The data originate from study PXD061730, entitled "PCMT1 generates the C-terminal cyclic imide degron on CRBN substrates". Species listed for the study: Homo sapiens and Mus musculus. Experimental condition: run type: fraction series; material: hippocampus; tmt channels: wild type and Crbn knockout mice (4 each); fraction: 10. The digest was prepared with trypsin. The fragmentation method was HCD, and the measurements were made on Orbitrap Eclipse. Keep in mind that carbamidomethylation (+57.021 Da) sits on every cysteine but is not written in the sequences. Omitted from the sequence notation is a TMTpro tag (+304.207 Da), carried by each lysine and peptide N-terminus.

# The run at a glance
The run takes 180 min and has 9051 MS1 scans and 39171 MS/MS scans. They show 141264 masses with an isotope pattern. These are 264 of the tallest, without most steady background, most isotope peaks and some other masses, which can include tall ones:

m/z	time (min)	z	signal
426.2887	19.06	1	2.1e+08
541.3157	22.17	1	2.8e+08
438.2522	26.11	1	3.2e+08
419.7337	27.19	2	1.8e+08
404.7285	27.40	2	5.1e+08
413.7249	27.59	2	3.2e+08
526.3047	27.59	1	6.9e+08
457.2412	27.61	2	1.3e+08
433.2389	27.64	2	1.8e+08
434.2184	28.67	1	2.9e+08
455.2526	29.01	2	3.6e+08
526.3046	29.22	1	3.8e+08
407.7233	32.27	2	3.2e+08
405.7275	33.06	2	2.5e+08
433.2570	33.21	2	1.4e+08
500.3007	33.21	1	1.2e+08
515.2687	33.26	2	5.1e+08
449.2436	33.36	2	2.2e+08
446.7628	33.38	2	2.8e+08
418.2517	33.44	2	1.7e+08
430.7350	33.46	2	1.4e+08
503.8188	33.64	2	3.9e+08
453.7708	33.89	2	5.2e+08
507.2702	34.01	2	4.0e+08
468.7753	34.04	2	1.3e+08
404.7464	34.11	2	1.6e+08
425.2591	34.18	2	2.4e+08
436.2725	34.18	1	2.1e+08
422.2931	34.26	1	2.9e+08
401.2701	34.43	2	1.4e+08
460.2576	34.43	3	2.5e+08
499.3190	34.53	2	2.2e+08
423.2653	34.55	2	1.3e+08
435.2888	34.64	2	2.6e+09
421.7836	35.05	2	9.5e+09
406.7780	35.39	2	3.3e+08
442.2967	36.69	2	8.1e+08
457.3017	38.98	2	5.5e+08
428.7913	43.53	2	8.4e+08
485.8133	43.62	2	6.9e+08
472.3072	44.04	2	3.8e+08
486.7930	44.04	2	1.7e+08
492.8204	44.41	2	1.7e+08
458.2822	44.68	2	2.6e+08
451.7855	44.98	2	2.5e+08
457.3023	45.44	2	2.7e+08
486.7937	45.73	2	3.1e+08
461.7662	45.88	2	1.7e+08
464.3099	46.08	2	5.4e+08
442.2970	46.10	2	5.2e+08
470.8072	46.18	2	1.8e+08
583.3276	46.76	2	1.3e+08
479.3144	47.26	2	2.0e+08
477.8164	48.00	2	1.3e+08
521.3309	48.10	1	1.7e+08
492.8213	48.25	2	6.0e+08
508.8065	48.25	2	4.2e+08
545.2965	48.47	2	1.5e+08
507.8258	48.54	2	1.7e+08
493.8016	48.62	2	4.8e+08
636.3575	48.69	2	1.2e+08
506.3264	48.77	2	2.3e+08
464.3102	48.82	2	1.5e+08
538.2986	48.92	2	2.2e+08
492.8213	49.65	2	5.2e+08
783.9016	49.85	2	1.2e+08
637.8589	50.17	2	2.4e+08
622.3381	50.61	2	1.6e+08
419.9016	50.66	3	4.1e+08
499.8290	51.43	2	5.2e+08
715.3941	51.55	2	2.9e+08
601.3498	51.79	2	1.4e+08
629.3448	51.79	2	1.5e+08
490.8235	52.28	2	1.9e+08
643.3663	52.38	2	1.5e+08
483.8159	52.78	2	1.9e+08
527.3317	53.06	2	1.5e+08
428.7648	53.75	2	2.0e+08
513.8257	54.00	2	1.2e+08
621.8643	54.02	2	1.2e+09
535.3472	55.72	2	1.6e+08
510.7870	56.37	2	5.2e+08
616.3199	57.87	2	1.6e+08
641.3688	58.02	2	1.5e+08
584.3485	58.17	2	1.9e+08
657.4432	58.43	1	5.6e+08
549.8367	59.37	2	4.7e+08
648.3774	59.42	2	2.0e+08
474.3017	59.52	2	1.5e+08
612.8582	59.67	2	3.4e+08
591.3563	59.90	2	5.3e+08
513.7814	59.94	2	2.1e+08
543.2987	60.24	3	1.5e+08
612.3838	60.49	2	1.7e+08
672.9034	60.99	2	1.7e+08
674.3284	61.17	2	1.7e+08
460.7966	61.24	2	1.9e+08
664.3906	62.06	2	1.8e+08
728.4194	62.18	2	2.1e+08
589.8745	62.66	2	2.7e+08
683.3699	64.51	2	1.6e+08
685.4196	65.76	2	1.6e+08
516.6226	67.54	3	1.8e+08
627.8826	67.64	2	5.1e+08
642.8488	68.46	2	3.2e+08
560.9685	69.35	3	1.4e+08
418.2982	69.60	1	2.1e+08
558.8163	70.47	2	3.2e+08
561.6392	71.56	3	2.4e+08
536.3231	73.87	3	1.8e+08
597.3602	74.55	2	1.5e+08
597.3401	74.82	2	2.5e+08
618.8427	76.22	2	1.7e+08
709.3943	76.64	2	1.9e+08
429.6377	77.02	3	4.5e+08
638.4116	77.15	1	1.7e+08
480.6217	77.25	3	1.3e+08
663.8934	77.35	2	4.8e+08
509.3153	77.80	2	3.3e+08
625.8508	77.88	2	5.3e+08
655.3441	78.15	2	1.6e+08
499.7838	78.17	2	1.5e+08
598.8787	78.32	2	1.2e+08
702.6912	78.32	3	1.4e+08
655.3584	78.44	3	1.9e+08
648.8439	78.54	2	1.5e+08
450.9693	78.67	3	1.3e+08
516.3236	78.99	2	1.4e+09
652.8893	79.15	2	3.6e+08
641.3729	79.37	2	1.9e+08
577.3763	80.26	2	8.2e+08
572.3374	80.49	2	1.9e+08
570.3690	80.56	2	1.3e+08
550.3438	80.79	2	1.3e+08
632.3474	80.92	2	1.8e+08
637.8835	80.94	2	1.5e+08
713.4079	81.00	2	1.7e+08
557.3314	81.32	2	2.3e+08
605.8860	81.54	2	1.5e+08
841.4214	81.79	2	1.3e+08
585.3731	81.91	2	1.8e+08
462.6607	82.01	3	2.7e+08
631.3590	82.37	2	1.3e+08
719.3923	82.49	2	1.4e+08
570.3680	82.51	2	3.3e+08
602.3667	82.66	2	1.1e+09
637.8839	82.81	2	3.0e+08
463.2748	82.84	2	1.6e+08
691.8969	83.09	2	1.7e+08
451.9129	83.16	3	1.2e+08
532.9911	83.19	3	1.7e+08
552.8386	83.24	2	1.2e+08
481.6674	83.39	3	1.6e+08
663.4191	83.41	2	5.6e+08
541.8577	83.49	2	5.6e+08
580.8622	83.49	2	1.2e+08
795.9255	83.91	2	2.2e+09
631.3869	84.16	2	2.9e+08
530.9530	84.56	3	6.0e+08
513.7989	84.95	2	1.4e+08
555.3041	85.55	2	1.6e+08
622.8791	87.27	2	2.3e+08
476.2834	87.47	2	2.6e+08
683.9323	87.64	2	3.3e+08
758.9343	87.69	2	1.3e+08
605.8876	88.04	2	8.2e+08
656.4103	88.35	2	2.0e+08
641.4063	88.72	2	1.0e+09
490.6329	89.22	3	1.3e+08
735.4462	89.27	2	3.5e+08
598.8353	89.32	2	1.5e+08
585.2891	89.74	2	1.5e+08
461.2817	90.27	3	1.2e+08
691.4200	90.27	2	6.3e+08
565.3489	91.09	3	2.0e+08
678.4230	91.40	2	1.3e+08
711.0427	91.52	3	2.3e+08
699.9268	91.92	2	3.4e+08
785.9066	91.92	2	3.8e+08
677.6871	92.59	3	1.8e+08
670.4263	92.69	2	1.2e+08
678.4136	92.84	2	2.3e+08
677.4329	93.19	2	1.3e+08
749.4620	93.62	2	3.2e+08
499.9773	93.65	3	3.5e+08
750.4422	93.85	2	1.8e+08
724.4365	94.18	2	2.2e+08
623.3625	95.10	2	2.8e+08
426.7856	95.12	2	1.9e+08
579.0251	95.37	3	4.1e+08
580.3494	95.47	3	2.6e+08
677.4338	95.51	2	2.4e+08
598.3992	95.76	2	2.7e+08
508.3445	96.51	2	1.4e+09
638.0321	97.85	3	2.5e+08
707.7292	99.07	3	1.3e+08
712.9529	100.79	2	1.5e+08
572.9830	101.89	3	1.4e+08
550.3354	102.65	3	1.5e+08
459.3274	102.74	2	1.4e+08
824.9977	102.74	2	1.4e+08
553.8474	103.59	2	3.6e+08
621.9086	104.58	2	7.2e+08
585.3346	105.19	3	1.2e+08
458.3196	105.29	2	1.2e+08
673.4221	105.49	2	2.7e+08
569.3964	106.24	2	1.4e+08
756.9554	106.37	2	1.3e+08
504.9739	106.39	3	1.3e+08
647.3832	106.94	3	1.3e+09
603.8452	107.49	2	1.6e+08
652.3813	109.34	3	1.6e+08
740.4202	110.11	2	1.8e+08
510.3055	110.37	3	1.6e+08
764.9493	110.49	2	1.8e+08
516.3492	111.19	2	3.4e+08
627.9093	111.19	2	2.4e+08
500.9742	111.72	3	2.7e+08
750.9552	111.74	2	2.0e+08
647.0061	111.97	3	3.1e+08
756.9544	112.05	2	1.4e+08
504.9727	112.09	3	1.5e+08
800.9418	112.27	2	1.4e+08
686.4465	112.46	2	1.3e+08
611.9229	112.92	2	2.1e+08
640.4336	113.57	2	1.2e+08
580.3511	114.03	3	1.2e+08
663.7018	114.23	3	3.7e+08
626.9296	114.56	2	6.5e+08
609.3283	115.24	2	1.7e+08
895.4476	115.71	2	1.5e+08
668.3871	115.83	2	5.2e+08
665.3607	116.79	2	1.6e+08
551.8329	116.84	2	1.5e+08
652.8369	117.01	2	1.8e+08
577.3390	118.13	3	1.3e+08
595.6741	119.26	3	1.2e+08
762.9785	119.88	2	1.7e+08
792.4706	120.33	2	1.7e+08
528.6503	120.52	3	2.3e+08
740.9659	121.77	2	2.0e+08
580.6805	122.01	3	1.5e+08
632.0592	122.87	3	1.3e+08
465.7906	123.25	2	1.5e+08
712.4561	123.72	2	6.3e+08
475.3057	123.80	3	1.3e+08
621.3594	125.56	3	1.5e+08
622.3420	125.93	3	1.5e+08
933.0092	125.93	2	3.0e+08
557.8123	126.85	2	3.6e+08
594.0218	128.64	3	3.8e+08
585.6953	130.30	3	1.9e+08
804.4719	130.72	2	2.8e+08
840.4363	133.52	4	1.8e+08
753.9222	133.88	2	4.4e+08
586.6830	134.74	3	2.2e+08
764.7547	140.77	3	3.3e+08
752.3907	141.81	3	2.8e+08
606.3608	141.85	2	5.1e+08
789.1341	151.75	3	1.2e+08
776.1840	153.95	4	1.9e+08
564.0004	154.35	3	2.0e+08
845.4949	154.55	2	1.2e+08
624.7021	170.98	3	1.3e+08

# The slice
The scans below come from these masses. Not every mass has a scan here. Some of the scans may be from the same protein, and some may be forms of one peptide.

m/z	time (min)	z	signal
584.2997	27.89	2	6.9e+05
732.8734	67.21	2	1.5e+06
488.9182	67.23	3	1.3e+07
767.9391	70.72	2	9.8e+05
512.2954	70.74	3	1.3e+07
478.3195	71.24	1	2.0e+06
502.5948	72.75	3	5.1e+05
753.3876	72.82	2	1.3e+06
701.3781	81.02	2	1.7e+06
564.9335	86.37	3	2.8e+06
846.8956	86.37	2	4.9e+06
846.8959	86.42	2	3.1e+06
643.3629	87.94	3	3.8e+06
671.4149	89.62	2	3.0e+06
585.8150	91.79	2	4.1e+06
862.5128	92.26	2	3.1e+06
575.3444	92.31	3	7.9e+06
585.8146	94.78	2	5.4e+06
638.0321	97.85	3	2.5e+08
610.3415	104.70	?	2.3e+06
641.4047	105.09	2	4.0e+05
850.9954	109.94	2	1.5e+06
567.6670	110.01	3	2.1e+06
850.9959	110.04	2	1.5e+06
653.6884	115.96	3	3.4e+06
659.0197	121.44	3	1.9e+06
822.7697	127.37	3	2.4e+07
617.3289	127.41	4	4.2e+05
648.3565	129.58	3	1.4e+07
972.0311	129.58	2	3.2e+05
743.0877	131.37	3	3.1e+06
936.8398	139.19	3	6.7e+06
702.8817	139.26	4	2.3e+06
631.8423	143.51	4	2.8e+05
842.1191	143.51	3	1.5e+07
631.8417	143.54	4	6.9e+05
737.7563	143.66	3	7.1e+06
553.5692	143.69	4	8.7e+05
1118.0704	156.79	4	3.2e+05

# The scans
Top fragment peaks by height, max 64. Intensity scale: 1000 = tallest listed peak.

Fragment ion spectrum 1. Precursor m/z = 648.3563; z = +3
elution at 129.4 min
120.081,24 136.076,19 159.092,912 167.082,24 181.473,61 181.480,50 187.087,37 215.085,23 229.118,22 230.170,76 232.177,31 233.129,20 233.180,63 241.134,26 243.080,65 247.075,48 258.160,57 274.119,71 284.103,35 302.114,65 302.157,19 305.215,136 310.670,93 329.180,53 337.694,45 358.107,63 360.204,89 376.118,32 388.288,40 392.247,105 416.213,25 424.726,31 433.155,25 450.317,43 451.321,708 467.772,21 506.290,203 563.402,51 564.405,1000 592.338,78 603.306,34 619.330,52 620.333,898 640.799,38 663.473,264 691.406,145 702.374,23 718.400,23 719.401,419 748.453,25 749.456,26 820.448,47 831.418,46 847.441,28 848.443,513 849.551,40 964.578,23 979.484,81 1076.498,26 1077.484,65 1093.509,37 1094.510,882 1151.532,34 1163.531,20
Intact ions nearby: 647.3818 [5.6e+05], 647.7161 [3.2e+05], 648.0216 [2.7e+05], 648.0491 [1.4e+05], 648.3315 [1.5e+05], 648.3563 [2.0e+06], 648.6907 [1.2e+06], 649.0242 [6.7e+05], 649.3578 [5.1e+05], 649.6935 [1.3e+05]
Suggested sequence: SNNVEMDWVLK, 99%
Labelled peaks:
- 564.405: y2
- 159.092: Imm-W
- 620.333: b3
- 1094.510: b7
- 451.321: y1
- 848.443: b5
- 719.401: b4
- 663.473: y3
- 506.290: b2
- 691.406: a4
- 305.215: tag ion
- 392.247: b1
- 979.484: b6
- 592.338: a3
- 274.119: int. DW-CO
- 1077.484: b7-NH3
- 302.114: int. DW
- 358.107: int. EMD-H2O
- 247.075: int. MD
- 820.448: a5
- 831.418: b5-NH3
- 849.551: y4
- 603.306: b3-NH3
- 376.118: int. EMD
- 1076.498: b7-H2O
- 433.155: int. MDW
- 702.374: b4-NH3
- 964.578: y5
- 229.118: int. VE

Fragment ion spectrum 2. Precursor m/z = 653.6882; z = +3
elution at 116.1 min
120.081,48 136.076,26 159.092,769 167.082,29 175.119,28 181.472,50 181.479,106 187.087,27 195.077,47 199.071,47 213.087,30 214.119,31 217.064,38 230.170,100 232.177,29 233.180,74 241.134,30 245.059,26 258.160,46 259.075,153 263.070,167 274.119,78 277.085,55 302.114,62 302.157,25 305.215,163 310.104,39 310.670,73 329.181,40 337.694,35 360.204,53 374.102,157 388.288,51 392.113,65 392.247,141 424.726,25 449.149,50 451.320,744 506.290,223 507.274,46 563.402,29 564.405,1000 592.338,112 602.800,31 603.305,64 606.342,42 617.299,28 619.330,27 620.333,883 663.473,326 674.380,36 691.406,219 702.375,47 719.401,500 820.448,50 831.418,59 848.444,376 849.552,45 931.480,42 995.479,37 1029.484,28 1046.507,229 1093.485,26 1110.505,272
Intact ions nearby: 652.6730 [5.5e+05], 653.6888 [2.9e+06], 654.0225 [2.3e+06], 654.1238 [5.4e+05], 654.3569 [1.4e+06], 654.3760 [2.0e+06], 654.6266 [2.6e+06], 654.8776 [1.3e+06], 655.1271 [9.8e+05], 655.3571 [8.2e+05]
Against scan 1, this peptide measures about 16.00 Da heavier. The peaks in common include scan 1's b2, b3, b4, b5, y1, y2, y3 and y4. Shifted by that mass: that scan's b6 to 995.479, b7 to 1110.505.
Suggested sequence: SNNVEM[Oxidation]DWVLK, 99%
Labelled peaks:
- 564.405: y2
- 620.333: b3
- 159.092: Imm-W
- 451.320: y1
- 719.401: b4
- 848.444: b5
- 663.473: y3
- 1110.505: b7
- 1046.507: b7-CH4SO
- 506.290: b2
- 691.406: a4
- 263.070: int. M[Oxidation]D
- 305.215: tag ion
- 374.102: int. EM[Oxidation]D-H2O
- 259.075: int. EM[Oxidation]-H2O
- 392.247: b1
- 592.338: a3
- 274.119: int. DW-CO
- 392.113: int. EM[Oxidation]D
- 603.305: b3-NH3
- 302.114: int. DW
- 831.418: b5-NH3
- 277.085: int. EM[Oxidation]
- 820.448: a5
- 449.149: int. M[Oxidation]DW
- 702.375: b4-NH3
- 849.552: y4
- 931.480: b6-CH4SO
- 995.479: b6
- 214.119: int. NV
- 1093.485: b7-NH3

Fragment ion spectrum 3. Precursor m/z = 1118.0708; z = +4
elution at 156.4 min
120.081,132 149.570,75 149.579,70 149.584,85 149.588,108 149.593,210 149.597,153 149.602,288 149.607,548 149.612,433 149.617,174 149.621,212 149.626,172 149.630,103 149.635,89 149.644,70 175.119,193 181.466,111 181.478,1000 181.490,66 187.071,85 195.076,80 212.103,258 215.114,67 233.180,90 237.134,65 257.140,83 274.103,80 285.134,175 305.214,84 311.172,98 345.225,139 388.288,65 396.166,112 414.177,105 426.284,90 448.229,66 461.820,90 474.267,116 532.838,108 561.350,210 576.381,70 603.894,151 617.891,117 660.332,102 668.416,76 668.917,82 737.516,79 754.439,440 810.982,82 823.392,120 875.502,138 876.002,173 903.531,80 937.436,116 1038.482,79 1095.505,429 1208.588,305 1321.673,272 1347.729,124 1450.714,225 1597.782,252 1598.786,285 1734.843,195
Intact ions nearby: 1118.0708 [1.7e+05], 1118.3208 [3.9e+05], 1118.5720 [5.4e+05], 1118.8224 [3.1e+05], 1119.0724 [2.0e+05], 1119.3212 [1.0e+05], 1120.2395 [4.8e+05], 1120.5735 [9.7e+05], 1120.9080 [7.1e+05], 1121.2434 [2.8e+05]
Suggested sequence: KGGVNGLTGDLEFGENGGNPNVHFEILGTNYGEELGR, 99%
Labelled peaks:
- 754.439: b10(2+)
- 1095.505: y10
- 1208.588: y11
- 1598.786: y14+i
- 1321.673: y12
- 1597.782: y14
- 1450.714: y13
- 561.350: b6(2+)
- 1734.843: y15
- 175.119: y1
- 876.002: b12(2+)+i
- 345.225: y3
- 875.502: b12(2+)
- 120.081: Imm-F
- 823.392: y7
- 617.891: b7(2+)
- 474.267: y4
- 937.436: y8
- 396.166: int. HFE-H2O
- 532.838: b5(2+)
- 414.177: int. HFE
- 660.332: y6
- 311.172: int. PNV
- 426.284: b3(2+)
- 305.214: tag ion
- 810.982: b11(2+)
- 668.917: b8(2+)+i
- 274.103: int. TGD
- 1038.482: y9
- 737.516: b1
- 668.416: b8(2+)
- 215.114: y2-NH3
- 448.229: int. PNVH

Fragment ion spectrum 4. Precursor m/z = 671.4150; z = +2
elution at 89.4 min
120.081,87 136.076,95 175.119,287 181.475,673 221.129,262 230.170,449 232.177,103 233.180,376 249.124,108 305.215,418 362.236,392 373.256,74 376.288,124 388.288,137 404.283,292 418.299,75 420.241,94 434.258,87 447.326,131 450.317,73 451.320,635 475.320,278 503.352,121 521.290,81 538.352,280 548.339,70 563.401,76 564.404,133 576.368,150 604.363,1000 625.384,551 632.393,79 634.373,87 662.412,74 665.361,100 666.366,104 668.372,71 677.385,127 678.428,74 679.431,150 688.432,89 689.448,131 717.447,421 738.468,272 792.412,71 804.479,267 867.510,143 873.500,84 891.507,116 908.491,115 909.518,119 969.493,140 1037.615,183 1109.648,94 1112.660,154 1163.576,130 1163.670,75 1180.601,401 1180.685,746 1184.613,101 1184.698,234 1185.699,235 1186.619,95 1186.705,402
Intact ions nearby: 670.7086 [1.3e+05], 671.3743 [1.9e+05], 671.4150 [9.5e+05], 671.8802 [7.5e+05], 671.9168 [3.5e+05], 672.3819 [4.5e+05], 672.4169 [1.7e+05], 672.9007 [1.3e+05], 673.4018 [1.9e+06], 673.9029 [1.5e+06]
Suggested sequence: GLEISSK, 99%
Labelled peaks:
- 604.363: b3
- 451.320: y1
- 625.384: y3
- 717.447: b4
- 305.215: tag ion
- 362.236: b1
- 538.352: y2
- 475.320: b2
- 738.468: y4
- 804.479: b5
- 576.368: a3
- 867.510: y5
- 689.448: a4
- 447.326: a2
- 891.507: b6
- 434.258: y5(2+)
- 873.500: b6-H2O
- 662.412: parent-H2O(2+)

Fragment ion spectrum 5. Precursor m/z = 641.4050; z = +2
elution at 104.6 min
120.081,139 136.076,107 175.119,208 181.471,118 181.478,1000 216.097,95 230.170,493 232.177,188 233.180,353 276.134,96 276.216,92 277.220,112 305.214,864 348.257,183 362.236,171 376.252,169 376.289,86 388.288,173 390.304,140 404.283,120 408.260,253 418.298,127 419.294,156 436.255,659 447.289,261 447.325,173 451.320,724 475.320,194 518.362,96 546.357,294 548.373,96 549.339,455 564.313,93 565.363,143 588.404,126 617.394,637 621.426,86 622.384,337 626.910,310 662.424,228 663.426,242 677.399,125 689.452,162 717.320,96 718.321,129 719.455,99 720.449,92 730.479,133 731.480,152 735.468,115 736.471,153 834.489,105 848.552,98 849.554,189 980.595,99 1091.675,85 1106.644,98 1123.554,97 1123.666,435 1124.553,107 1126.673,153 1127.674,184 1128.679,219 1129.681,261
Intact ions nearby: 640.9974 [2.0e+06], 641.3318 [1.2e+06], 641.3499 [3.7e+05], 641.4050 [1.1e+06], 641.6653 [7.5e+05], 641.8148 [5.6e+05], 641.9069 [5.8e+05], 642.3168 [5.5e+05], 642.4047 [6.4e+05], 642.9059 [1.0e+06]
Suggested sequence: unidentified

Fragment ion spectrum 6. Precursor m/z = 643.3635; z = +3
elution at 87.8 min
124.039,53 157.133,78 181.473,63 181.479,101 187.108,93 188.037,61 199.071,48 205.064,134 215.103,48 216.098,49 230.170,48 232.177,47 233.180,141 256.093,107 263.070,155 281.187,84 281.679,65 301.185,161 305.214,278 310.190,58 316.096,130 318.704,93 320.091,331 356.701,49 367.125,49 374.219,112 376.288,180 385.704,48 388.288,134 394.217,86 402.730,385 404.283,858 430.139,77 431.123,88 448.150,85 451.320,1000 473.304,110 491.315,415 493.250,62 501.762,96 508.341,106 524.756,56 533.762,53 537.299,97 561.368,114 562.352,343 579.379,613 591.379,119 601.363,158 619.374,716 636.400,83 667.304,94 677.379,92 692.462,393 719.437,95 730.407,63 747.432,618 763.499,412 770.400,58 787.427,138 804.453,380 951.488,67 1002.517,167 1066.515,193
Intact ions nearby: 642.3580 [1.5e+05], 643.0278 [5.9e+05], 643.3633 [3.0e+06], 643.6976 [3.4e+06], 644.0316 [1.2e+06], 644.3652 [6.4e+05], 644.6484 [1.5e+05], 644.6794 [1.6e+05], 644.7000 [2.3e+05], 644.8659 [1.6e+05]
Suggested sequence: VSQQGM[Oxidation]DVALQK, 99%
Labelled peaks:
- 451.320: y1
- 404.283: b1
- 619.374: b3
- 747.432: b4
- 579.379: y2
- 491.315: b2
- 763.499: y4
- 692.462: y3
- 804.453: b5
- 562.352: y2-NH3
- 320.091: int. GM[Oxidation]D
- 305.214: tag ion
- 1066.515: b7
- 376.288: a1
- 1002.517: b7-CH4SO
- 601.363: b3-H2O
- 263.070: int. M[Oxidation]D
- 787.427: b5-NH3
- 205.064: int. GM[Oxidation]
- 591.379: a3
- 561.368: y2-H2O
- 473.304: b2-H2O
- 719.437: a4
- 187.108: int. DV-CO
- 448.150: int. QGM[Oxidation]D
- 951.488: b6
- 281.679: y2-NH3(2+)
- 730.407: b4-NH3
- 216.098: int. SQ
- 215.103: int. DV

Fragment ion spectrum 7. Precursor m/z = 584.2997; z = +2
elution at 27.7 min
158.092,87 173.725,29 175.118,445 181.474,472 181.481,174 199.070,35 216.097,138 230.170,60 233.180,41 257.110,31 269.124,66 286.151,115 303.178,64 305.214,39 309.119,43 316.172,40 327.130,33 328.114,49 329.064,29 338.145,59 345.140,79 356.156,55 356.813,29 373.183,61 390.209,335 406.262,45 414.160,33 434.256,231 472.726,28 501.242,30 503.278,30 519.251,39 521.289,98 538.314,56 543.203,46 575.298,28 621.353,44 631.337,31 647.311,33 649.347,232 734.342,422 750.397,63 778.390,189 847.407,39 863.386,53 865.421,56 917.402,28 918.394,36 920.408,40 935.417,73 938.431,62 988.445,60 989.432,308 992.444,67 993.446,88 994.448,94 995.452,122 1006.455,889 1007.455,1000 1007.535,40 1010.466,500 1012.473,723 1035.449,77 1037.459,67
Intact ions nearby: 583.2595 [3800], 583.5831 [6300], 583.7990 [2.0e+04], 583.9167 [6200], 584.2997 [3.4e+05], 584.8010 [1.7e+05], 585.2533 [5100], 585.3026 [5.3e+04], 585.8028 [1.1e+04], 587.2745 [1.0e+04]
Suggested sequence: ESQESQR, 99%
Labelled peaks:
- 175.118: y1
- 734.342: y6
- 390.209: y3
- 649.347: b3
- 434.256: b1
- 778.390: b4
- 286.151: y2-NH3
- 521.289: b2
- 158.092: y1-NH3
- 345.140: int. SQE
- 303.178: y2
- 750.397: a4
- 373.183: y3-NH3
- 865.421: b5
- 406.262: a1
- 621.353: a3
- 847.407: b5-H2O
- 519.251: y4
- 305.214: tag ion
- 327.130: int. SQE-H2O
- 647.311: y5
- 631.337: b3-H2O
- 503.278: b2-H2O
- 501.242: y4-H2O
- 575.298: parent-H2O(2+)

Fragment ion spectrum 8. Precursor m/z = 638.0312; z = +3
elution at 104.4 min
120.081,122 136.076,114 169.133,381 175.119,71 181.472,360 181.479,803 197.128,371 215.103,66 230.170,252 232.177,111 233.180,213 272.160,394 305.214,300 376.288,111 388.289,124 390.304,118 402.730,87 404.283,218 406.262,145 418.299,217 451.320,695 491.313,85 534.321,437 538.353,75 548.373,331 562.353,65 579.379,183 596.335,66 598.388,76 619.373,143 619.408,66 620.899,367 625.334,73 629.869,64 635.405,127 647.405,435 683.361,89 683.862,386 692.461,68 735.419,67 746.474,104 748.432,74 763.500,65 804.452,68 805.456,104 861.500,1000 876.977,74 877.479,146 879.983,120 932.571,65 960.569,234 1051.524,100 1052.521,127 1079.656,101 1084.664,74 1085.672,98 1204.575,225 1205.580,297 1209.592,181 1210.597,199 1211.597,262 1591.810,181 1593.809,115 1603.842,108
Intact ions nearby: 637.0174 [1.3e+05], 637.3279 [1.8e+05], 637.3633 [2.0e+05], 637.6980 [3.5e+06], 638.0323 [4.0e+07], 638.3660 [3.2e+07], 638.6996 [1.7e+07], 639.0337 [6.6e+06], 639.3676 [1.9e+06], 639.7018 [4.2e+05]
Compared with scan 6, the neutral mass is about 16.00 Da lighter. The peaks in common include that scan's b1, b2, b3, b5, y1, y2, y3 and y4.
Suggested sequence: VSQQGMDVALQK, 99%
Labelled peaks:
- 451.320: y1
- 305.214: tag ion
- 960.569: y6-NH3
- 404.283: b1
- 579.379: y2
- 619.373: b3
- 376.288: a1
- 746.474: y4-NH3
- 491.313: b2
- 692.461: y3
- 804.452: b5
- 562.353: y2-NH3
- 763.500: y4

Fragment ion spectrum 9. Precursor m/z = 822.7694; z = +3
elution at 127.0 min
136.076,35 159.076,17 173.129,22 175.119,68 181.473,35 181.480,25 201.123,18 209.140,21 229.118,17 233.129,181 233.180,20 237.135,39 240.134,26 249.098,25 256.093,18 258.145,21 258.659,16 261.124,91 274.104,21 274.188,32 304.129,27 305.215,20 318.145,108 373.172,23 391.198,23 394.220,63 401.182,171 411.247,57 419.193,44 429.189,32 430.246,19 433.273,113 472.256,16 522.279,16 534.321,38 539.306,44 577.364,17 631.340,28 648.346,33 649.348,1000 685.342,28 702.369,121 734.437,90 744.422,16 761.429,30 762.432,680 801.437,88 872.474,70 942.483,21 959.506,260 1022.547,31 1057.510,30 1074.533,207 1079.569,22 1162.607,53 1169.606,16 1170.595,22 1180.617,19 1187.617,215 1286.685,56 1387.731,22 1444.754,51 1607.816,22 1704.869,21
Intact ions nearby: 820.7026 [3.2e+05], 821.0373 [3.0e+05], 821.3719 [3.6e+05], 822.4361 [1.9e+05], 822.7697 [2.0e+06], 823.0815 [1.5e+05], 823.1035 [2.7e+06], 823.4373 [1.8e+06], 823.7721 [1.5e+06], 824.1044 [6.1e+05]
Suggested sequence: QTDIPYGTVLDSAVYQHVR, 99%
Labelled peaks:
- 649.348: b3
- 762.432: b4
- 959.506: y8
- 1187.617: y10
- 1074.533: y9
- 233.129: int. PY-CO
- 702.369: y5
- 433.273: b1
- 318.145: int. PYG
- 261.124: int. PY
- 734.437: a4
- 801.437: y6
- 872.474: y7
- 175.119: y1
- 394.220: y3-NH3
- 411.247: y3
- 1286.685: y11
- 1162.607: b8-H2O
- 1444.754: y13
- 539.306: y4
- 419.193: int. PYGT
- 237.135: int. HV
- 534.321: b2
- 136.076: Imm-Y
- 429.189: int. YQH
- 274.188: y2
- 1022.547: b6
- 1057.510: y9-NH3
- 631.340: b3-H2O
- 685.342: y5-NH3
- 240.134: int. GTV-H2O
- 373.172: int. DSAV
- 391.198: int. VYQ
- 1607.816: y14
- 173.129: int. TV-CO
- 1387.731: y12
- 1079.569: b7
- 1170.595: y10-NH3
- 942.483: y8-NH3
- 209.140: int. HV-CO
- 1704.869: y15
- 274.104: int. DSA
- 258.145: int. GTV
- 305.215: tag ion
- 1180.617: b8
- 201.123: int. TV
- 256.093: int. DSA-H2O
- 159.076: int. GT
- 229.118: int. DI
- 1169.606: y10-H2O
- 522.279: y4-NH3
- 744.422: b4-H2O

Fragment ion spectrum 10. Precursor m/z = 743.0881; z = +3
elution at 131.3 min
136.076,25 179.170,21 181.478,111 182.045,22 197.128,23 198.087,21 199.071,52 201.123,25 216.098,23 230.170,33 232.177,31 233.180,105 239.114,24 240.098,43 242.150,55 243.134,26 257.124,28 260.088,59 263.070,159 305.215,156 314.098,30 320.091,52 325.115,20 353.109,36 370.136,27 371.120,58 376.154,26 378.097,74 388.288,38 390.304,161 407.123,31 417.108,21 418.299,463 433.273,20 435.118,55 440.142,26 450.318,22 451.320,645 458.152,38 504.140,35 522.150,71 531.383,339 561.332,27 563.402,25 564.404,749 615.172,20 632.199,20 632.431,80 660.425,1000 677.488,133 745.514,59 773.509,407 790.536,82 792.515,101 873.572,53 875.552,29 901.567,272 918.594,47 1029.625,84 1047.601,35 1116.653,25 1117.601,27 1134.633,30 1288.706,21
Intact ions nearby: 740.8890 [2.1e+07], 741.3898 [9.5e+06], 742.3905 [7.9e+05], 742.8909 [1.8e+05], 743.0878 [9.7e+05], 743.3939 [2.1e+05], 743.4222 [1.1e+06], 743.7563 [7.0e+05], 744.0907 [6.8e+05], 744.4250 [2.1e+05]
Suggested sequence: ILELQQSGDM[Oxidation]DILK, 99%
Labelled peaks:
- 660.425: b3
- 564.404: y2
- 451.320: y1
- 418.299: b1
- 773.509: b4
- 531.383: b2
- 901.567: b5
- 390.304: a1
- 263.070: int. DM[Oxidation]
- 305.215: tag ion
- 677.488: y3
- 792.515: y4
- 1029.625: b6
- 632.431: a3
- 378.097: int. DM[Oxidation]D
- 745.514: a4
- 260.088: int. SGD
- 435.118: int. GDM[Oxidation]D
- 242.150: int. LQ
- 873.572: a5
- 320.091: int. GDM[Oxidation]
- 1047.601: y7-CH4SO
- 407.123: int. SGDM[Oxidation]
- 1134.633: y8-CH4SO
- 875.552: y5-CH4SO
- 257.124: int. QQ
- 376.154: int. M[Oxidation]DI
- 243.134: int. LE
- 1116.653: b7
- 216.098: int. QS
- 198.087: int. QS-H2O
- 1288.706: b9

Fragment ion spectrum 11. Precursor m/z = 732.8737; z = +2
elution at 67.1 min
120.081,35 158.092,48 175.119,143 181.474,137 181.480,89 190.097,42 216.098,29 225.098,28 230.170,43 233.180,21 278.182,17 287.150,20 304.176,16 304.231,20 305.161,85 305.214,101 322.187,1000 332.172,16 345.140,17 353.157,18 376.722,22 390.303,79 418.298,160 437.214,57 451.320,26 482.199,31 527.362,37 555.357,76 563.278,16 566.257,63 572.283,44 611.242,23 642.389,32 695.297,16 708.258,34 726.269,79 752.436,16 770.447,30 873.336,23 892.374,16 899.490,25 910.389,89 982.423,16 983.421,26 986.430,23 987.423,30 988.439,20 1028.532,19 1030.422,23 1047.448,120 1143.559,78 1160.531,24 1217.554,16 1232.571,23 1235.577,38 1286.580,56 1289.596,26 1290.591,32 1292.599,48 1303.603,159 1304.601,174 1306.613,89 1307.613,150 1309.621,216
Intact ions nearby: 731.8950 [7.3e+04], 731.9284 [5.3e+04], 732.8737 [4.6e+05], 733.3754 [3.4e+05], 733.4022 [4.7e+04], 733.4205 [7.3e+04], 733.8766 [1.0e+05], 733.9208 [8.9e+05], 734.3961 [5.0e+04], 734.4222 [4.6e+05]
Suggested sequence: LHSQEEDFR, 99%
Labelled peaks:
- 322.187: y2
- 418.298: b1
- 175.119: y1
- 1047.448: y8
- 305.214: tag ion
- 910.389: y7
- 305.161: y2-NH3
- 390.303: a1
- 1143.559: b7
- 555.357: b2
- 566.257: y4
- 437.214: y3
- 158.092: y1-NH3
- 572.283: b7(2+)
- 527.362: a2
- 120.081: Imm-F
- 642.389: b3
- 482.199: int. HSQE
- 770.447: b4
- 216.098: int. SQ
- 225.098: int. HS
- 899.490: b5
- 1030.422: y8-NH3
- 376.722: b4-H2O(2+)
- 1028.532: b6
- 353.157: int. HSQ
- 345.140: int. SQE
- 752.436: b4-H2O
- 892.374: y7-H2O
- 563.278: b7-H2O(2+)
- 695.297: y5
- 304.176: y2-H2O

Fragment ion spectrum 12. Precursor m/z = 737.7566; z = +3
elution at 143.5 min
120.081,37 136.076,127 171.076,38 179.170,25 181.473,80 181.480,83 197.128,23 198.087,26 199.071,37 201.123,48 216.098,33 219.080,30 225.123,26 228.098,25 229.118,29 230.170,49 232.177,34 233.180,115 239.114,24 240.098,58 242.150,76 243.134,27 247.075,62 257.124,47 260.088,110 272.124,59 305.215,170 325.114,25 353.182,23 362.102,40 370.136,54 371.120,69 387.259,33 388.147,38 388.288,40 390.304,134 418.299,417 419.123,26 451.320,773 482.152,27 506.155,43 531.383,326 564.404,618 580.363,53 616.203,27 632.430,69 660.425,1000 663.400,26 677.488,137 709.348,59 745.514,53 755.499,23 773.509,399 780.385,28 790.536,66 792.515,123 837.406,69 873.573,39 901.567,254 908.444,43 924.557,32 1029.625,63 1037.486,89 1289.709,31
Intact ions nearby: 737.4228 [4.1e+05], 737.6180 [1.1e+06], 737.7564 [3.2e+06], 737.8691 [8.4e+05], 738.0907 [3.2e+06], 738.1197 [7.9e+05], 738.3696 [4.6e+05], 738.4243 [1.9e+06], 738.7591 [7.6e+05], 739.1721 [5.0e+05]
Against scan 10, this peptide measures about 15.99 Da lighter. The peaks in common include that scan's b3, b4, b5, b6, y1, y2, y3 and y4.
Suggested sequence: ILELQQSGDMDILK, 99%
Labelled peaks:
- 660.425: b3
- 451.320: y1
- 564.404: y2
- 418.299: b1
- 773.509: b4
- 531.383: b2
- 901.567: b5
- 305.215: tag ion
- 677.488: y3
- 390.304: a1
- 792.515: y4
- 260.088: int. SGD
- 242.150: int. LQ
- 632.430: a3
- 1029.625: b6
- 247.075: int. DM
- 745.514: a4
- 201.123: int. DI-CO
- 257.124: int. QQ
- 362.102: int. DMD
- 873.573: a5
- 388.147: int. QSGD
- 216.098: int. QS
- 219.080: int. DM-CO
- 229.118: int. DI
- 243.134: int. LE
- 419.123: int. GDMD
- 225.123: int. LE-H2O
- 198.087: int. QS-H2O
- 755.499: b4-H2O

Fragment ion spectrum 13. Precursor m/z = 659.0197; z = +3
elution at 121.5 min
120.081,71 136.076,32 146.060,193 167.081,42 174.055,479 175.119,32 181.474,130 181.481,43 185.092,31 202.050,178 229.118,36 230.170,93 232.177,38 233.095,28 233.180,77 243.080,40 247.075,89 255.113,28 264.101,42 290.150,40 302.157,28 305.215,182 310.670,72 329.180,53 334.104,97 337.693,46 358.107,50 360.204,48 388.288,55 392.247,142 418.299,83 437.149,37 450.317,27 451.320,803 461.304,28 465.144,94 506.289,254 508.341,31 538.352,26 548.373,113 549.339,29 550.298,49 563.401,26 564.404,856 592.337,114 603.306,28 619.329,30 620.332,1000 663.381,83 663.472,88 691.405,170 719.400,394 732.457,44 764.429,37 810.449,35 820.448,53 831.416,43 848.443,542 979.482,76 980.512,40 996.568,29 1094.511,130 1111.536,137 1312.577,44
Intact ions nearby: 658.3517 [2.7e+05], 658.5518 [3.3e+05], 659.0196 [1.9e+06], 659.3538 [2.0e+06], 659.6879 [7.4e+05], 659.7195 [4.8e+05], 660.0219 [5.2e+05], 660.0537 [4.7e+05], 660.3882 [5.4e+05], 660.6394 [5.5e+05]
Against scan 1, the neutral mass is about 31.99 Da heavier. The peaks in common include scan 1's b3, b4, b5, b6, b7, y1, y2 and y3. Moved by the same mass: that scan's y5 to 996.568.
Suggested sequence: SNNVEMDW[Dioxidation]VLK, 90%
Labelled peaks:
- 620.332: b3
- 564.404: y2
- 451.320: y1
- 848.443: b5
- 719.400: b4
- 506.289: b2
- 305.215: tag ion
- 691.405: a4
- 392.247: b1
- 1094.511: b7
- 592.337: a3
- 334.104: int. DW[Dioxidation]
- 465.144: int. MDW[Dioxidation]
- 247.075: int. MD
- 663.472: y3
- 979.482: b6
- 820.448: a5
- 1312.577: b8
- 831.416: b5-NH3
- 229.118: int. VE
- 996.568: y5
- 603.306: b3-NH3

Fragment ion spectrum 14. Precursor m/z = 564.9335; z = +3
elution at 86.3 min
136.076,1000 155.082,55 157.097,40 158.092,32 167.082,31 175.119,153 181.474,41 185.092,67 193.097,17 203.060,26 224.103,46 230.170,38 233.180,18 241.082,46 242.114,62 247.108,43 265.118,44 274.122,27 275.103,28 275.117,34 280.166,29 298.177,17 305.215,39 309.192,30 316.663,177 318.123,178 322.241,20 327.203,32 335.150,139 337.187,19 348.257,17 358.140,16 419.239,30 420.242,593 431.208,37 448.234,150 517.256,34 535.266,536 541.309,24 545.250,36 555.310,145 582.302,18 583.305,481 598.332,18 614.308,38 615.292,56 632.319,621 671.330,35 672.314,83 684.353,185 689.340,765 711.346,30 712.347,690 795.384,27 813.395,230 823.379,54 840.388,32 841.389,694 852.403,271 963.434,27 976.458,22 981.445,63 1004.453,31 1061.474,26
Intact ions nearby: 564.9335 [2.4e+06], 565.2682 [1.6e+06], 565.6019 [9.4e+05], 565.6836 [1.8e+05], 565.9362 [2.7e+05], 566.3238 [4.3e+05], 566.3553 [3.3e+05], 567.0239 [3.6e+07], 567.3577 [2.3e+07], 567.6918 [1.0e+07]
Suggested sequence: DYEEYGPSICR, 99%
Labelled peaks:
- 136.076: Imm-Y
- 689.340: y6
- 841.389: b4
- 712.347: b3
- 632.319: y5
- 420.242: b1
- 535.266: y4
- 583.305: b2
- 852.403: y7
- 813.395: a4
- 684.353: a3
- 318.123: y2-NH3
- 316.663: y5(2+)
- 175.119: y1
- 448.234: y3
- 555.310: a2
- 335.150: y2
- 672.314: y6-NH3
- 185.092: int. PS
- 981.445: y8
- 242.114: int. GPS
- 615.292: y5-NH3
- 155.082: int. GP
- 823.379: b4-H2O
- 224.103: int. GPS-H2O
- 157.097: int. PS-CO
- 305.215: tag ion
- 614.308: y5-H2O
- 431.208: y3-NH3
- 671.330: y6-H2O
- 517.256: y4-H2O
- 158.092: y1-NH3
- 167.082: int. PS-H2O
- 1004.453: b5
- 280.166: int. PSI-H2O
- 274.122: int. IC
- 963.434: y8-H2O
- 1061.474: b6
- 976.458: a5
- 298.177: int. PSI

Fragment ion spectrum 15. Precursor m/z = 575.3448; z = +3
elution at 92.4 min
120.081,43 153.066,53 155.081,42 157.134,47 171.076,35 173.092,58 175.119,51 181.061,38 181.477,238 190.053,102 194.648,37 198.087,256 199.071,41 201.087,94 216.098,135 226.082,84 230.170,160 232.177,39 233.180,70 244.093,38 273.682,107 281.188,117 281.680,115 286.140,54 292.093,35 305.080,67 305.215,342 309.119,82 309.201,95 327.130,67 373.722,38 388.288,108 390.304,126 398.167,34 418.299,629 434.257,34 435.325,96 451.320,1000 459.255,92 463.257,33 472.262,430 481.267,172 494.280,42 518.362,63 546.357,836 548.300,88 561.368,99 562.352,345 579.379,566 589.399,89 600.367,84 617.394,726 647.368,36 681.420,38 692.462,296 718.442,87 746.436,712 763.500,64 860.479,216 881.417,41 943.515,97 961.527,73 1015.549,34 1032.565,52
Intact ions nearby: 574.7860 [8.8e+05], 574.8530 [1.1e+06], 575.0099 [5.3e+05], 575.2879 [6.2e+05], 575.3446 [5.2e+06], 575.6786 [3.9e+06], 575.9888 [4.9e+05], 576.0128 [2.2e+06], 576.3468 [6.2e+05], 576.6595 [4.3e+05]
Suggested sequence: LQAENTALQK, 99%
Labelled peaks:
- 451.320: y1
- 546.357: b2
- 617.394: b3
- 746.436: b4
- 418.299: b1
- 579.379: y2
- 562.352: y2-NH3
- 305.215: tag ion
- 692.462: y3
- 198.087: int. NT-H2O
- 860.479: b5
- 216.098: int. NT
- 390.304: a1
- 281.680: y2-NH3(2+)
- 561.368: y2-H2O
- 943.515: b6-H2O
- 201.087: int. AE
- 589.399: a3
- 718.442: a4
- 600.367: b3-NH3
- 226.082: int. EN-H2O
- 961.527: b6
- 763.500: y4
- 518.362: a2
- 173.092: int. TA
- 1032.565: b7
- 155.081: int. TA-H2O
- 244.093: int. EN

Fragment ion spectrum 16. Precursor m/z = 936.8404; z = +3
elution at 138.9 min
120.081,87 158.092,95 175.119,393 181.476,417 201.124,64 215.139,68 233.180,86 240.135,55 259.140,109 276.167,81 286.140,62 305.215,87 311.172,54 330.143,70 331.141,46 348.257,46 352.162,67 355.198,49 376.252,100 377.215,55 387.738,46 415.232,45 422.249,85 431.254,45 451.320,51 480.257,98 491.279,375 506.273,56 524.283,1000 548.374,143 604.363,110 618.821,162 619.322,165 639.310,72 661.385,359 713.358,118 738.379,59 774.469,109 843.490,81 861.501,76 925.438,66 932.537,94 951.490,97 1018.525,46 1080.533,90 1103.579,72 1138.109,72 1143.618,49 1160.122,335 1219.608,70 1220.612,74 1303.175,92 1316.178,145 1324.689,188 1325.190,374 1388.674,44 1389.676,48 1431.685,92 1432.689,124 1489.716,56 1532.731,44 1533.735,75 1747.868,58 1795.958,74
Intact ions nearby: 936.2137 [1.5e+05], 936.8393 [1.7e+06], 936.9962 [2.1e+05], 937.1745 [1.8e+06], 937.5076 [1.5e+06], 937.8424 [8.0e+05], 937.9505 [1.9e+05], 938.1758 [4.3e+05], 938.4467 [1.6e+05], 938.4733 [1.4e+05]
Suggested sequence: ADIGISALTITPDRENVVDFTTR, 99%
Labelled peaks:
- 524.283: y4
- 175.119: y1
- 491.279: b2
- 661.385: b4
- 619.322: y10(2+)+i
- 618.821: y10(2+)
- 1432.689: y12-NH3+i
- 604.363: b3
- 259.140: y2-NH3
- 774.469: b5
- 376.252: b1
- 951.490: y8
- 158.092: y1-NH3
- 932.537: b7
- 1431.685: y12-NH3
- 1080.533: y9
- 120.081: Imm-F
- 305.215: tag ion
- 276.167: y2
- 843.490: b6-H2O
- 861.501: b6
- 1533.735: y13-NH3+i
- 1220.612: y10-NH3+i
- 639.310: y5
- 1219.608: y10-NH3
- 215.139: int. LT
- 201.124: int. IS
- 286.140: int. DIG
- 738.379: y6
- 506.273: y4-H2O
- 377.215: y3
- 348.257: a1
- 1532.731: y13-NH3

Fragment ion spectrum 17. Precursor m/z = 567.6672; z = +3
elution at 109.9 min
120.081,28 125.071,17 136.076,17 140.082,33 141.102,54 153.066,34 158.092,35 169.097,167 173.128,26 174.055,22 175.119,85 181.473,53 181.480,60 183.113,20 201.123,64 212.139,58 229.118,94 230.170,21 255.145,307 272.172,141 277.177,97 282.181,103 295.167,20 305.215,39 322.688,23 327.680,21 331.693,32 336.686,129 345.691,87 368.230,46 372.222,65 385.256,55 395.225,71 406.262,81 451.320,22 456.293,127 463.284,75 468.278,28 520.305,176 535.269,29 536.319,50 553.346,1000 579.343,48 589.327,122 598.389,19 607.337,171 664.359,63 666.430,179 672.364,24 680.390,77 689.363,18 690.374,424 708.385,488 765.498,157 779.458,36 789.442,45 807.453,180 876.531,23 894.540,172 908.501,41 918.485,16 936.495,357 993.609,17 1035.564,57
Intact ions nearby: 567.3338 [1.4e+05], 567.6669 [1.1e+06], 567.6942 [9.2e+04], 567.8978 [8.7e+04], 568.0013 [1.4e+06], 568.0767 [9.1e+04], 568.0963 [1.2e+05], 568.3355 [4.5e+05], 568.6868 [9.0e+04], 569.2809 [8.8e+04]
Suggested sequence: TGGSTVEVIPALPR, 99%
Labelled peaks:
- 553.346: y5
- 708.385: b5
- 690.374: b5-H2O
- 936.495: b7
- 255.145: y2-NH3
- 807.453: b6
- 666.430: y6
- 520.305: b3
- 894.540: y8
- 607.337: b4
- 169.097: int. PA
- 765.498: y7
- 272.172: y2
- 456.293: y4
- 589.327: b4-H2O
- 282.181: int. IPA
- 277.177: y5(2+)
- 229.118: int. VE
- 175.119: y1
- 406.262: b1
- 680.390: a5
- 463.284: b2
- 201.123: int. TV
- 1035.564: b8
- 385.256: y3
- 141.102: int. PA-CO
- 536.319: y5-NH3
- 579.343: a4
- 368.230: y3-NH3
- 789.442: b6-H2O
- 908.501: a7
- 305.215: tag ion
- 779.458: a6
- 158.092: y1-NH3
- 173.128: int. TV-CO
- 876.531: y8-H2O
- 183.113: int. TV-H2O
- 993.609: y9
- 918.485: b7-H2O

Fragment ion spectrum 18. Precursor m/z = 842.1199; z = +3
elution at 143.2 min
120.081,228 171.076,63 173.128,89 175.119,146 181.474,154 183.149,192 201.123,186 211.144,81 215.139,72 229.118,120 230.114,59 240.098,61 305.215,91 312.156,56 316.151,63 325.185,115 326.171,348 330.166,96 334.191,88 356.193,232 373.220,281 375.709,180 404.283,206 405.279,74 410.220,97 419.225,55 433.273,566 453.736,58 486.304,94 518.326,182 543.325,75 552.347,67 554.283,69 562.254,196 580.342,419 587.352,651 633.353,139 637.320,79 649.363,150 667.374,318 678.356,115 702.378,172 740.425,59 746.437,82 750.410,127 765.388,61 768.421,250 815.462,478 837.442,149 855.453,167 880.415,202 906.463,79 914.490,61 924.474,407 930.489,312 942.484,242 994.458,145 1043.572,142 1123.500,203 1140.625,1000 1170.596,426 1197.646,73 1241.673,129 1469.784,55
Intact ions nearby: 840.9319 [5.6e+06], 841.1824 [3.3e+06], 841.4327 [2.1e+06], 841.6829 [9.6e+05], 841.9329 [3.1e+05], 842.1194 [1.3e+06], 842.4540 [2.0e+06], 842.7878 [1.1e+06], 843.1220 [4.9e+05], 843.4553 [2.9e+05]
Suggested sequence: QFSTSSIDLTPLDIDTLPTR, 99%
Labelled peaks:
- 1140.625: y10
- 587.352: y5
- 433.273: b1
- 815.462: y7
- 1170.596: b8
- 580.342: b2
- 924.474: b6-H2O
- 326.171: int. PLD
- 667.374: b3
- 930.489: y8
- 373.220: y3
- 768.421: b4
- 942.484: b6
- 356.193: y3-NH3
- 120.081: Imm-F
- 183.149: int. PL-CO
- 201.123: int. SI
- 702.378: y6
- 855.453: b5
- 649.363: b3-H2O
- 837.442: b5-H2O
- 175.119: y1
- 1043.572: y9
- 1241.673: y11
- 750.410: b4-H2O
- 229.118: int. ID
- 330.166: int. DLT
- 486.304: y4
- 305.215: tag ion
- 173.128: int. SI-CO
- 211.144: int. PL
- 405.279: a1
- 215.139: int. LT
- 554.283: int. PLDID
- 552.347: a2
- 316.151: int. SID
- 914.490: a6
- 740.425: a4
- 312.156: int. DLT-H2O
- 1469.784: y13

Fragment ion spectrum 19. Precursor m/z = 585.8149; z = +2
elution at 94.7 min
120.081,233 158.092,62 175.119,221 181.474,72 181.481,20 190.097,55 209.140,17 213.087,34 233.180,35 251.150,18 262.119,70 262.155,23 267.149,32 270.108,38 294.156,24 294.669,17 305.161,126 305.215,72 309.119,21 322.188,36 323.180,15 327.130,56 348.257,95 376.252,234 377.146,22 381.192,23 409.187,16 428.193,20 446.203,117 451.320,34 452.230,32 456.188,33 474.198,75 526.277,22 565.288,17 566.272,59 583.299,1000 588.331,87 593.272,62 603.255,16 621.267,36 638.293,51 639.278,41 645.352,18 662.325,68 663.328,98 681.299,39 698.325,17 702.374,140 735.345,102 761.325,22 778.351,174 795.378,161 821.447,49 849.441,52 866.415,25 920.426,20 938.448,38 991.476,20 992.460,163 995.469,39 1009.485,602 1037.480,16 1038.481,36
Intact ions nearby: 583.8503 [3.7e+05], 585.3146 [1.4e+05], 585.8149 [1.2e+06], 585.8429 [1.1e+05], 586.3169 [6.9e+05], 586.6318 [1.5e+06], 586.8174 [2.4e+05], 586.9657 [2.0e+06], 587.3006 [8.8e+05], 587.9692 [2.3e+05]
Suggested sequence: APN[Deamidated]GGFFR, 99%
Labelled peaks:
- 583.299: y5
- 376.252: b1
- 120.081: Imm-F
- 175.119: y1
- 778.351: y7-NH3
- 795.378: y7
- 702.374: b5
- 305.161: y2-NH3
- 348.257: a1
- 588.331: b3
- 474.198: int. PN[Deamidated]GGF
- 305.215: tag ion
- 262.119: int. GGF
- 158.092: y1-NH3
- 566.272: y5-NH3
- 327.130: int. PN[Deamidated]GG
- 849.441: b6
- 821.447: a6
- 681.299: y6-NH3
- 270.108: int. PN[Deamidated]G
- 322.188: y2
- 621.267: int. PN[Deamidated]GGFF
- 213.087: int. PN[Deamidated]
- 452.230: y3-NH3
- 377.146: int. N[Deamidated]GGF
- 526.277: y4
- 645.352: b4
- 698.325: y6
- 409.187: int. GGFF

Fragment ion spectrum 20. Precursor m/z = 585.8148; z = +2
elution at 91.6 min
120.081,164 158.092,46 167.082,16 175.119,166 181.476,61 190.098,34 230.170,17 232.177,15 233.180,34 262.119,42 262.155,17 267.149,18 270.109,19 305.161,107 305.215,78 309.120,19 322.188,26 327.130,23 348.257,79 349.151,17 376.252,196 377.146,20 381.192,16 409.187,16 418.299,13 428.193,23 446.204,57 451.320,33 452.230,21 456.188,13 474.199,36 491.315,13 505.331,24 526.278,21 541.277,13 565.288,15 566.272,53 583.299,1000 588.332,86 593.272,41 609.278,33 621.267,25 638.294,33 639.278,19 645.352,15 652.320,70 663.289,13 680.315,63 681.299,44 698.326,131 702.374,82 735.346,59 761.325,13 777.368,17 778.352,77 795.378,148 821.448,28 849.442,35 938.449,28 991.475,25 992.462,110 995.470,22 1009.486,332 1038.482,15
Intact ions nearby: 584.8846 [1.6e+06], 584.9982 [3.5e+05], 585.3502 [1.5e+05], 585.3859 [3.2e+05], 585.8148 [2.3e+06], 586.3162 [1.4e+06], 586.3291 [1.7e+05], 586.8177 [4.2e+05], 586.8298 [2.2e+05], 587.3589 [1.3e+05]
The same precursor as scan 19, but 3 min earlier. Shared peaks include that scan's b5, b6, y1, y2, y4, y5, y6 and y7.
Suggested sequence: APN[Deamidated]GGFFR, 99%
Labelled peaks:
- 583.299: y5
- 376.252: b1
- 175.119: y1
- 120.081: Imm-F
- 795.378: y7
- 698.326: y6
- 305.161: y2-NH3
- 588.332: b3
- 702.374: b5
- 348.257: a1
- 305.215: tag ion
- 778.352: y7-NH3
- 566.272: y5-NH3
- 158.092: y1-NH3
- 681.299: y6-NH3
- 262.119: int. GGF
- 474.199: int. PN[Deamidated]GGF
- 849.442: b6
- 821.448: a6
- 322.188: y2
- 621.267: int. PN[Deamidated]GGFF
- 327.130: int. PN[Deamidated]GG
- 452.230: y3-NH3
- 526.278: y4
- 377.146: int. N[Deamidated]GGF
- 270.109: int. PN[Deamidated]G
- 409.187: int. GGFF
- 645.352: b4

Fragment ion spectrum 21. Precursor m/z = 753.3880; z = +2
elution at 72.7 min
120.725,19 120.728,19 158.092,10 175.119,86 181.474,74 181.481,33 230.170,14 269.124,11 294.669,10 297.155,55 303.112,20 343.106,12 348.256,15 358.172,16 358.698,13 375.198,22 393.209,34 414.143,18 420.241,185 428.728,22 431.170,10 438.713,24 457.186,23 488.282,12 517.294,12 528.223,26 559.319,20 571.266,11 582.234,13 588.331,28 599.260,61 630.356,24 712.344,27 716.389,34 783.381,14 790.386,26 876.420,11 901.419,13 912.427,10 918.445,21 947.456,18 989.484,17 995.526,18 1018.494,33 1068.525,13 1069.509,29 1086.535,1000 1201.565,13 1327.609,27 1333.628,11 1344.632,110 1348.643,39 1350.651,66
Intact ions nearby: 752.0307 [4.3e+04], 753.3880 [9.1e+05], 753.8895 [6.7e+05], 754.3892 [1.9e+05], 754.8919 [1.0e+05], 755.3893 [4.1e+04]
Suggested sequence: DPAQCAAIAER, 99%
Labelled peaks:
- 1086.535: y10
- 420.241: b1
- 175.119: y1
- 599.260: int. PAQCAA
- 297.155: int. PAQ
- 716.389: b4
- 1018.494: b7
- 1069.509: y10-NH3
- 588.331: b3
- 528.223: int. PAQCA
- 790.386: y7
- 630.356: y6
- 457.186: int. PAQC
- 375.198: y3
- 918.445: y8
- 303.112: int. CAA
- 559.319: y5
- 947.456: b6
- 989.484: y9
- 358.172: y3-NH3
- 901.419: y8-NH3
- 1068.525: y10-H2O
- 488.282: y4
- 517.294: b2
- 876.420: b5
- 158.092: y1-NH3
- 431.170: int. AQCA

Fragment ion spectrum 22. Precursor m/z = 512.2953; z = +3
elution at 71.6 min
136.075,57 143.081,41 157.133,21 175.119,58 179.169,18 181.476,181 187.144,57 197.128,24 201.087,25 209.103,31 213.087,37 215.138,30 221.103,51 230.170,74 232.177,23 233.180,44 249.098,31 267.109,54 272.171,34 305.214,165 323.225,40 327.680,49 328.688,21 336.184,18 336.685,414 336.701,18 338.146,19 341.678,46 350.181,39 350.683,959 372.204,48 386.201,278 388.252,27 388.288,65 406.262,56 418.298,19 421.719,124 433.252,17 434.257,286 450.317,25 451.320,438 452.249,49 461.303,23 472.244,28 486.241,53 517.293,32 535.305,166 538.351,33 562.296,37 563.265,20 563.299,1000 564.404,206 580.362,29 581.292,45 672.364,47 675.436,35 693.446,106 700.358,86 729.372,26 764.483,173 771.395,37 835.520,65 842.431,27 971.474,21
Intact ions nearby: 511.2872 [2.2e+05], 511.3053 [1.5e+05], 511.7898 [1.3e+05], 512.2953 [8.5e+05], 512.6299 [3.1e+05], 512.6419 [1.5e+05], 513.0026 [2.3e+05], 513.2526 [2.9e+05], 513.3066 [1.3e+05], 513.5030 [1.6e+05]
Suggested sequence: EEHAAELK, 99%
Labelled peaks:
- 563.299: b2
- 350.683: b3(2+)
- 451.320: y1
- 434.257: b1
- 386.201: b4(2+)
- 564.404: y2
- 764.483: y4
- 535.305: a2
- 305.214: tag ion
- 421.719: b5(2+)
- 693.446: y3
- 700.358: b3
- 835.520: y5
- 406.262: a1
- 267.109: int. EH
- 486.241: b6(2+)
- 672.364: a3
- 341.678: b3-H2O(2+)
- 143.081: int. AA
- 771.395: b4
- 675.436: y3-H2O
- 209.103: int. HA
- 249.098: int. EH-H2O
- 842.431: b5
- 201.087: int. AE
- 971.474: b6
- 338.146: int. EHA

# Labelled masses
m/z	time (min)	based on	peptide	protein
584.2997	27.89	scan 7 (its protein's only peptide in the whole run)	ESQESQR	Mtif3 (rests on one peptide)
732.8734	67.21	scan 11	LHSQEEDFR	Gripap1
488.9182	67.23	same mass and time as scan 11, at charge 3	LHSQEEDFR	Gripap1
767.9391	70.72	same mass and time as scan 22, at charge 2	EEHAAELK	Gripap1
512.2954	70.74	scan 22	EEHAAELK	Gripap1
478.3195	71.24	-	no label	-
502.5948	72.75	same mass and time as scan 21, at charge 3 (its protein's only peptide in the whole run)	DPAQCAAIAER	Nudcd1 (rests on one peptide)
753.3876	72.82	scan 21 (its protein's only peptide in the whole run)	DPAQCAAIAER	Nudcd1 (rests on one peptide)
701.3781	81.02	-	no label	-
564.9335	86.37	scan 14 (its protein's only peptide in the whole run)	DYEEYGPSICR	Actr3b (rests on one peptide)
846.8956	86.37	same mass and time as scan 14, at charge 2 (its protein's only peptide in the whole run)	DYEEYGPSICR	Actr3b (rests on one peptide)
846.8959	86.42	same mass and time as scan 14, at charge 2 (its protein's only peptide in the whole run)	DYEEYGPSICR	Actr3b (rests on one peptide)
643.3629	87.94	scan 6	VSQQGM[Oxidation]DVALQK	Grid2
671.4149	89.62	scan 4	GLEISSK	Trappc9
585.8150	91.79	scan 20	APN[Deamidated]GGFFR	Grid2
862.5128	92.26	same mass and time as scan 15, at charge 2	LQAENTALQK	Gripap1
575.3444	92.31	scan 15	LQAENTALQK	Gripap1
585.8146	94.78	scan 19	APN[Deamidated]GGFFR	Grid2
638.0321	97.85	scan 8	VSQQGMDVALQK	Grid2
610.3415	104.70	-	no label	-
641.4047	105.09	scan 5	no label	-
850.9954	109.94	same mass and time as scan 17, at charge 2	TGGSTVEVIPALPR	Trappc9
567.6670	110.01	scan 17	TGGSTVEVIPALPR	Trappc9
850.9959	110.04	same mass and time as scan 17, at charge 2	TGGSTVEVIPALPR	Trappc9
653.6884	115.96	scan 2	SNNVEM[Oxidation]DWVLK	Hnrnph1
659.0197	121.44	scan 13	SNNVEMDW[Dioxidation]VLK	Hnrnph1
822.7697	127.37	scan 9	QTDIPYGTVLDSAVYQHVR	Grid2
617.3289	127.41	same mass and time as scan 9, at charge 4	QTDIPYGTVLDSAVYQHVR	Grid2
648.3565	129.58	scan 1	SNNVEMDWVLK	Hnrnph1
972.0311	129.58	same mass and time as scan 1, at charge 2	SNNVEMDWVLK	Hnrnph1
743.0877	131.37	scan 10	ILELQQSGDM[Oxidation]DILK	Grid2
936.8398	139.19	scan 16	ADIGISALTITPDRENVVDFTTR	Grid2
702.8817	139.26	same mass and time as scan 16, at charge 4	ADIGISALTITPDRENVVDFTTR	Grid2
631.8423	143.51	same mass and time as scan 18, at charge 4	QFSTSSIDLTPLDIDTLPTR	Grid2
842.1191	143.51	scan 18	QFSTSSIDLTPLDIDTLPTR	Grid2
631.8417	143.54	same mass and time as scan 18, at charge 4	QFSTSSIDLTPLDIDTLPTR	Grid2
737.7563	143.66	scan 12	ILELQQSGDMDILK	Grid2
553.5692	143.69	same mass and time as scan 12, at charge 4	ILELQQSGDMDILK	Grid2
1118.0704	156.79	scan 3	KGGVNGLTGDLEFGENGGNPNVHFEILGTNYGEELGR	Grid2

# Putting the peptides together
- Scans 3, 6, 8, 9, 10, 12, 16, 18, 19 and 20: 7 peptides of Glutamate receptor ionotropic, delta-2 (Grid2, Q61625). These scans cover residues 188-199, 375-411, 517-539, 674-692, 788-801, 894-913 and 969-976 of its 1007 residues.
- Scans 4 and 17: 2 peptides of Trafficking protein particle complex subunit 9 (Trappc9, Q3U0M1). These scans cover residues 683-696 and 975-981 of its 1148 residues.
- Scans 11, 15 and 22: 3 peptides of GRIP1-associated protein 1 (Gripap1, Q8VD04). These scans cover residues 82-90, 136-145 and 517-524 of its 806 residues.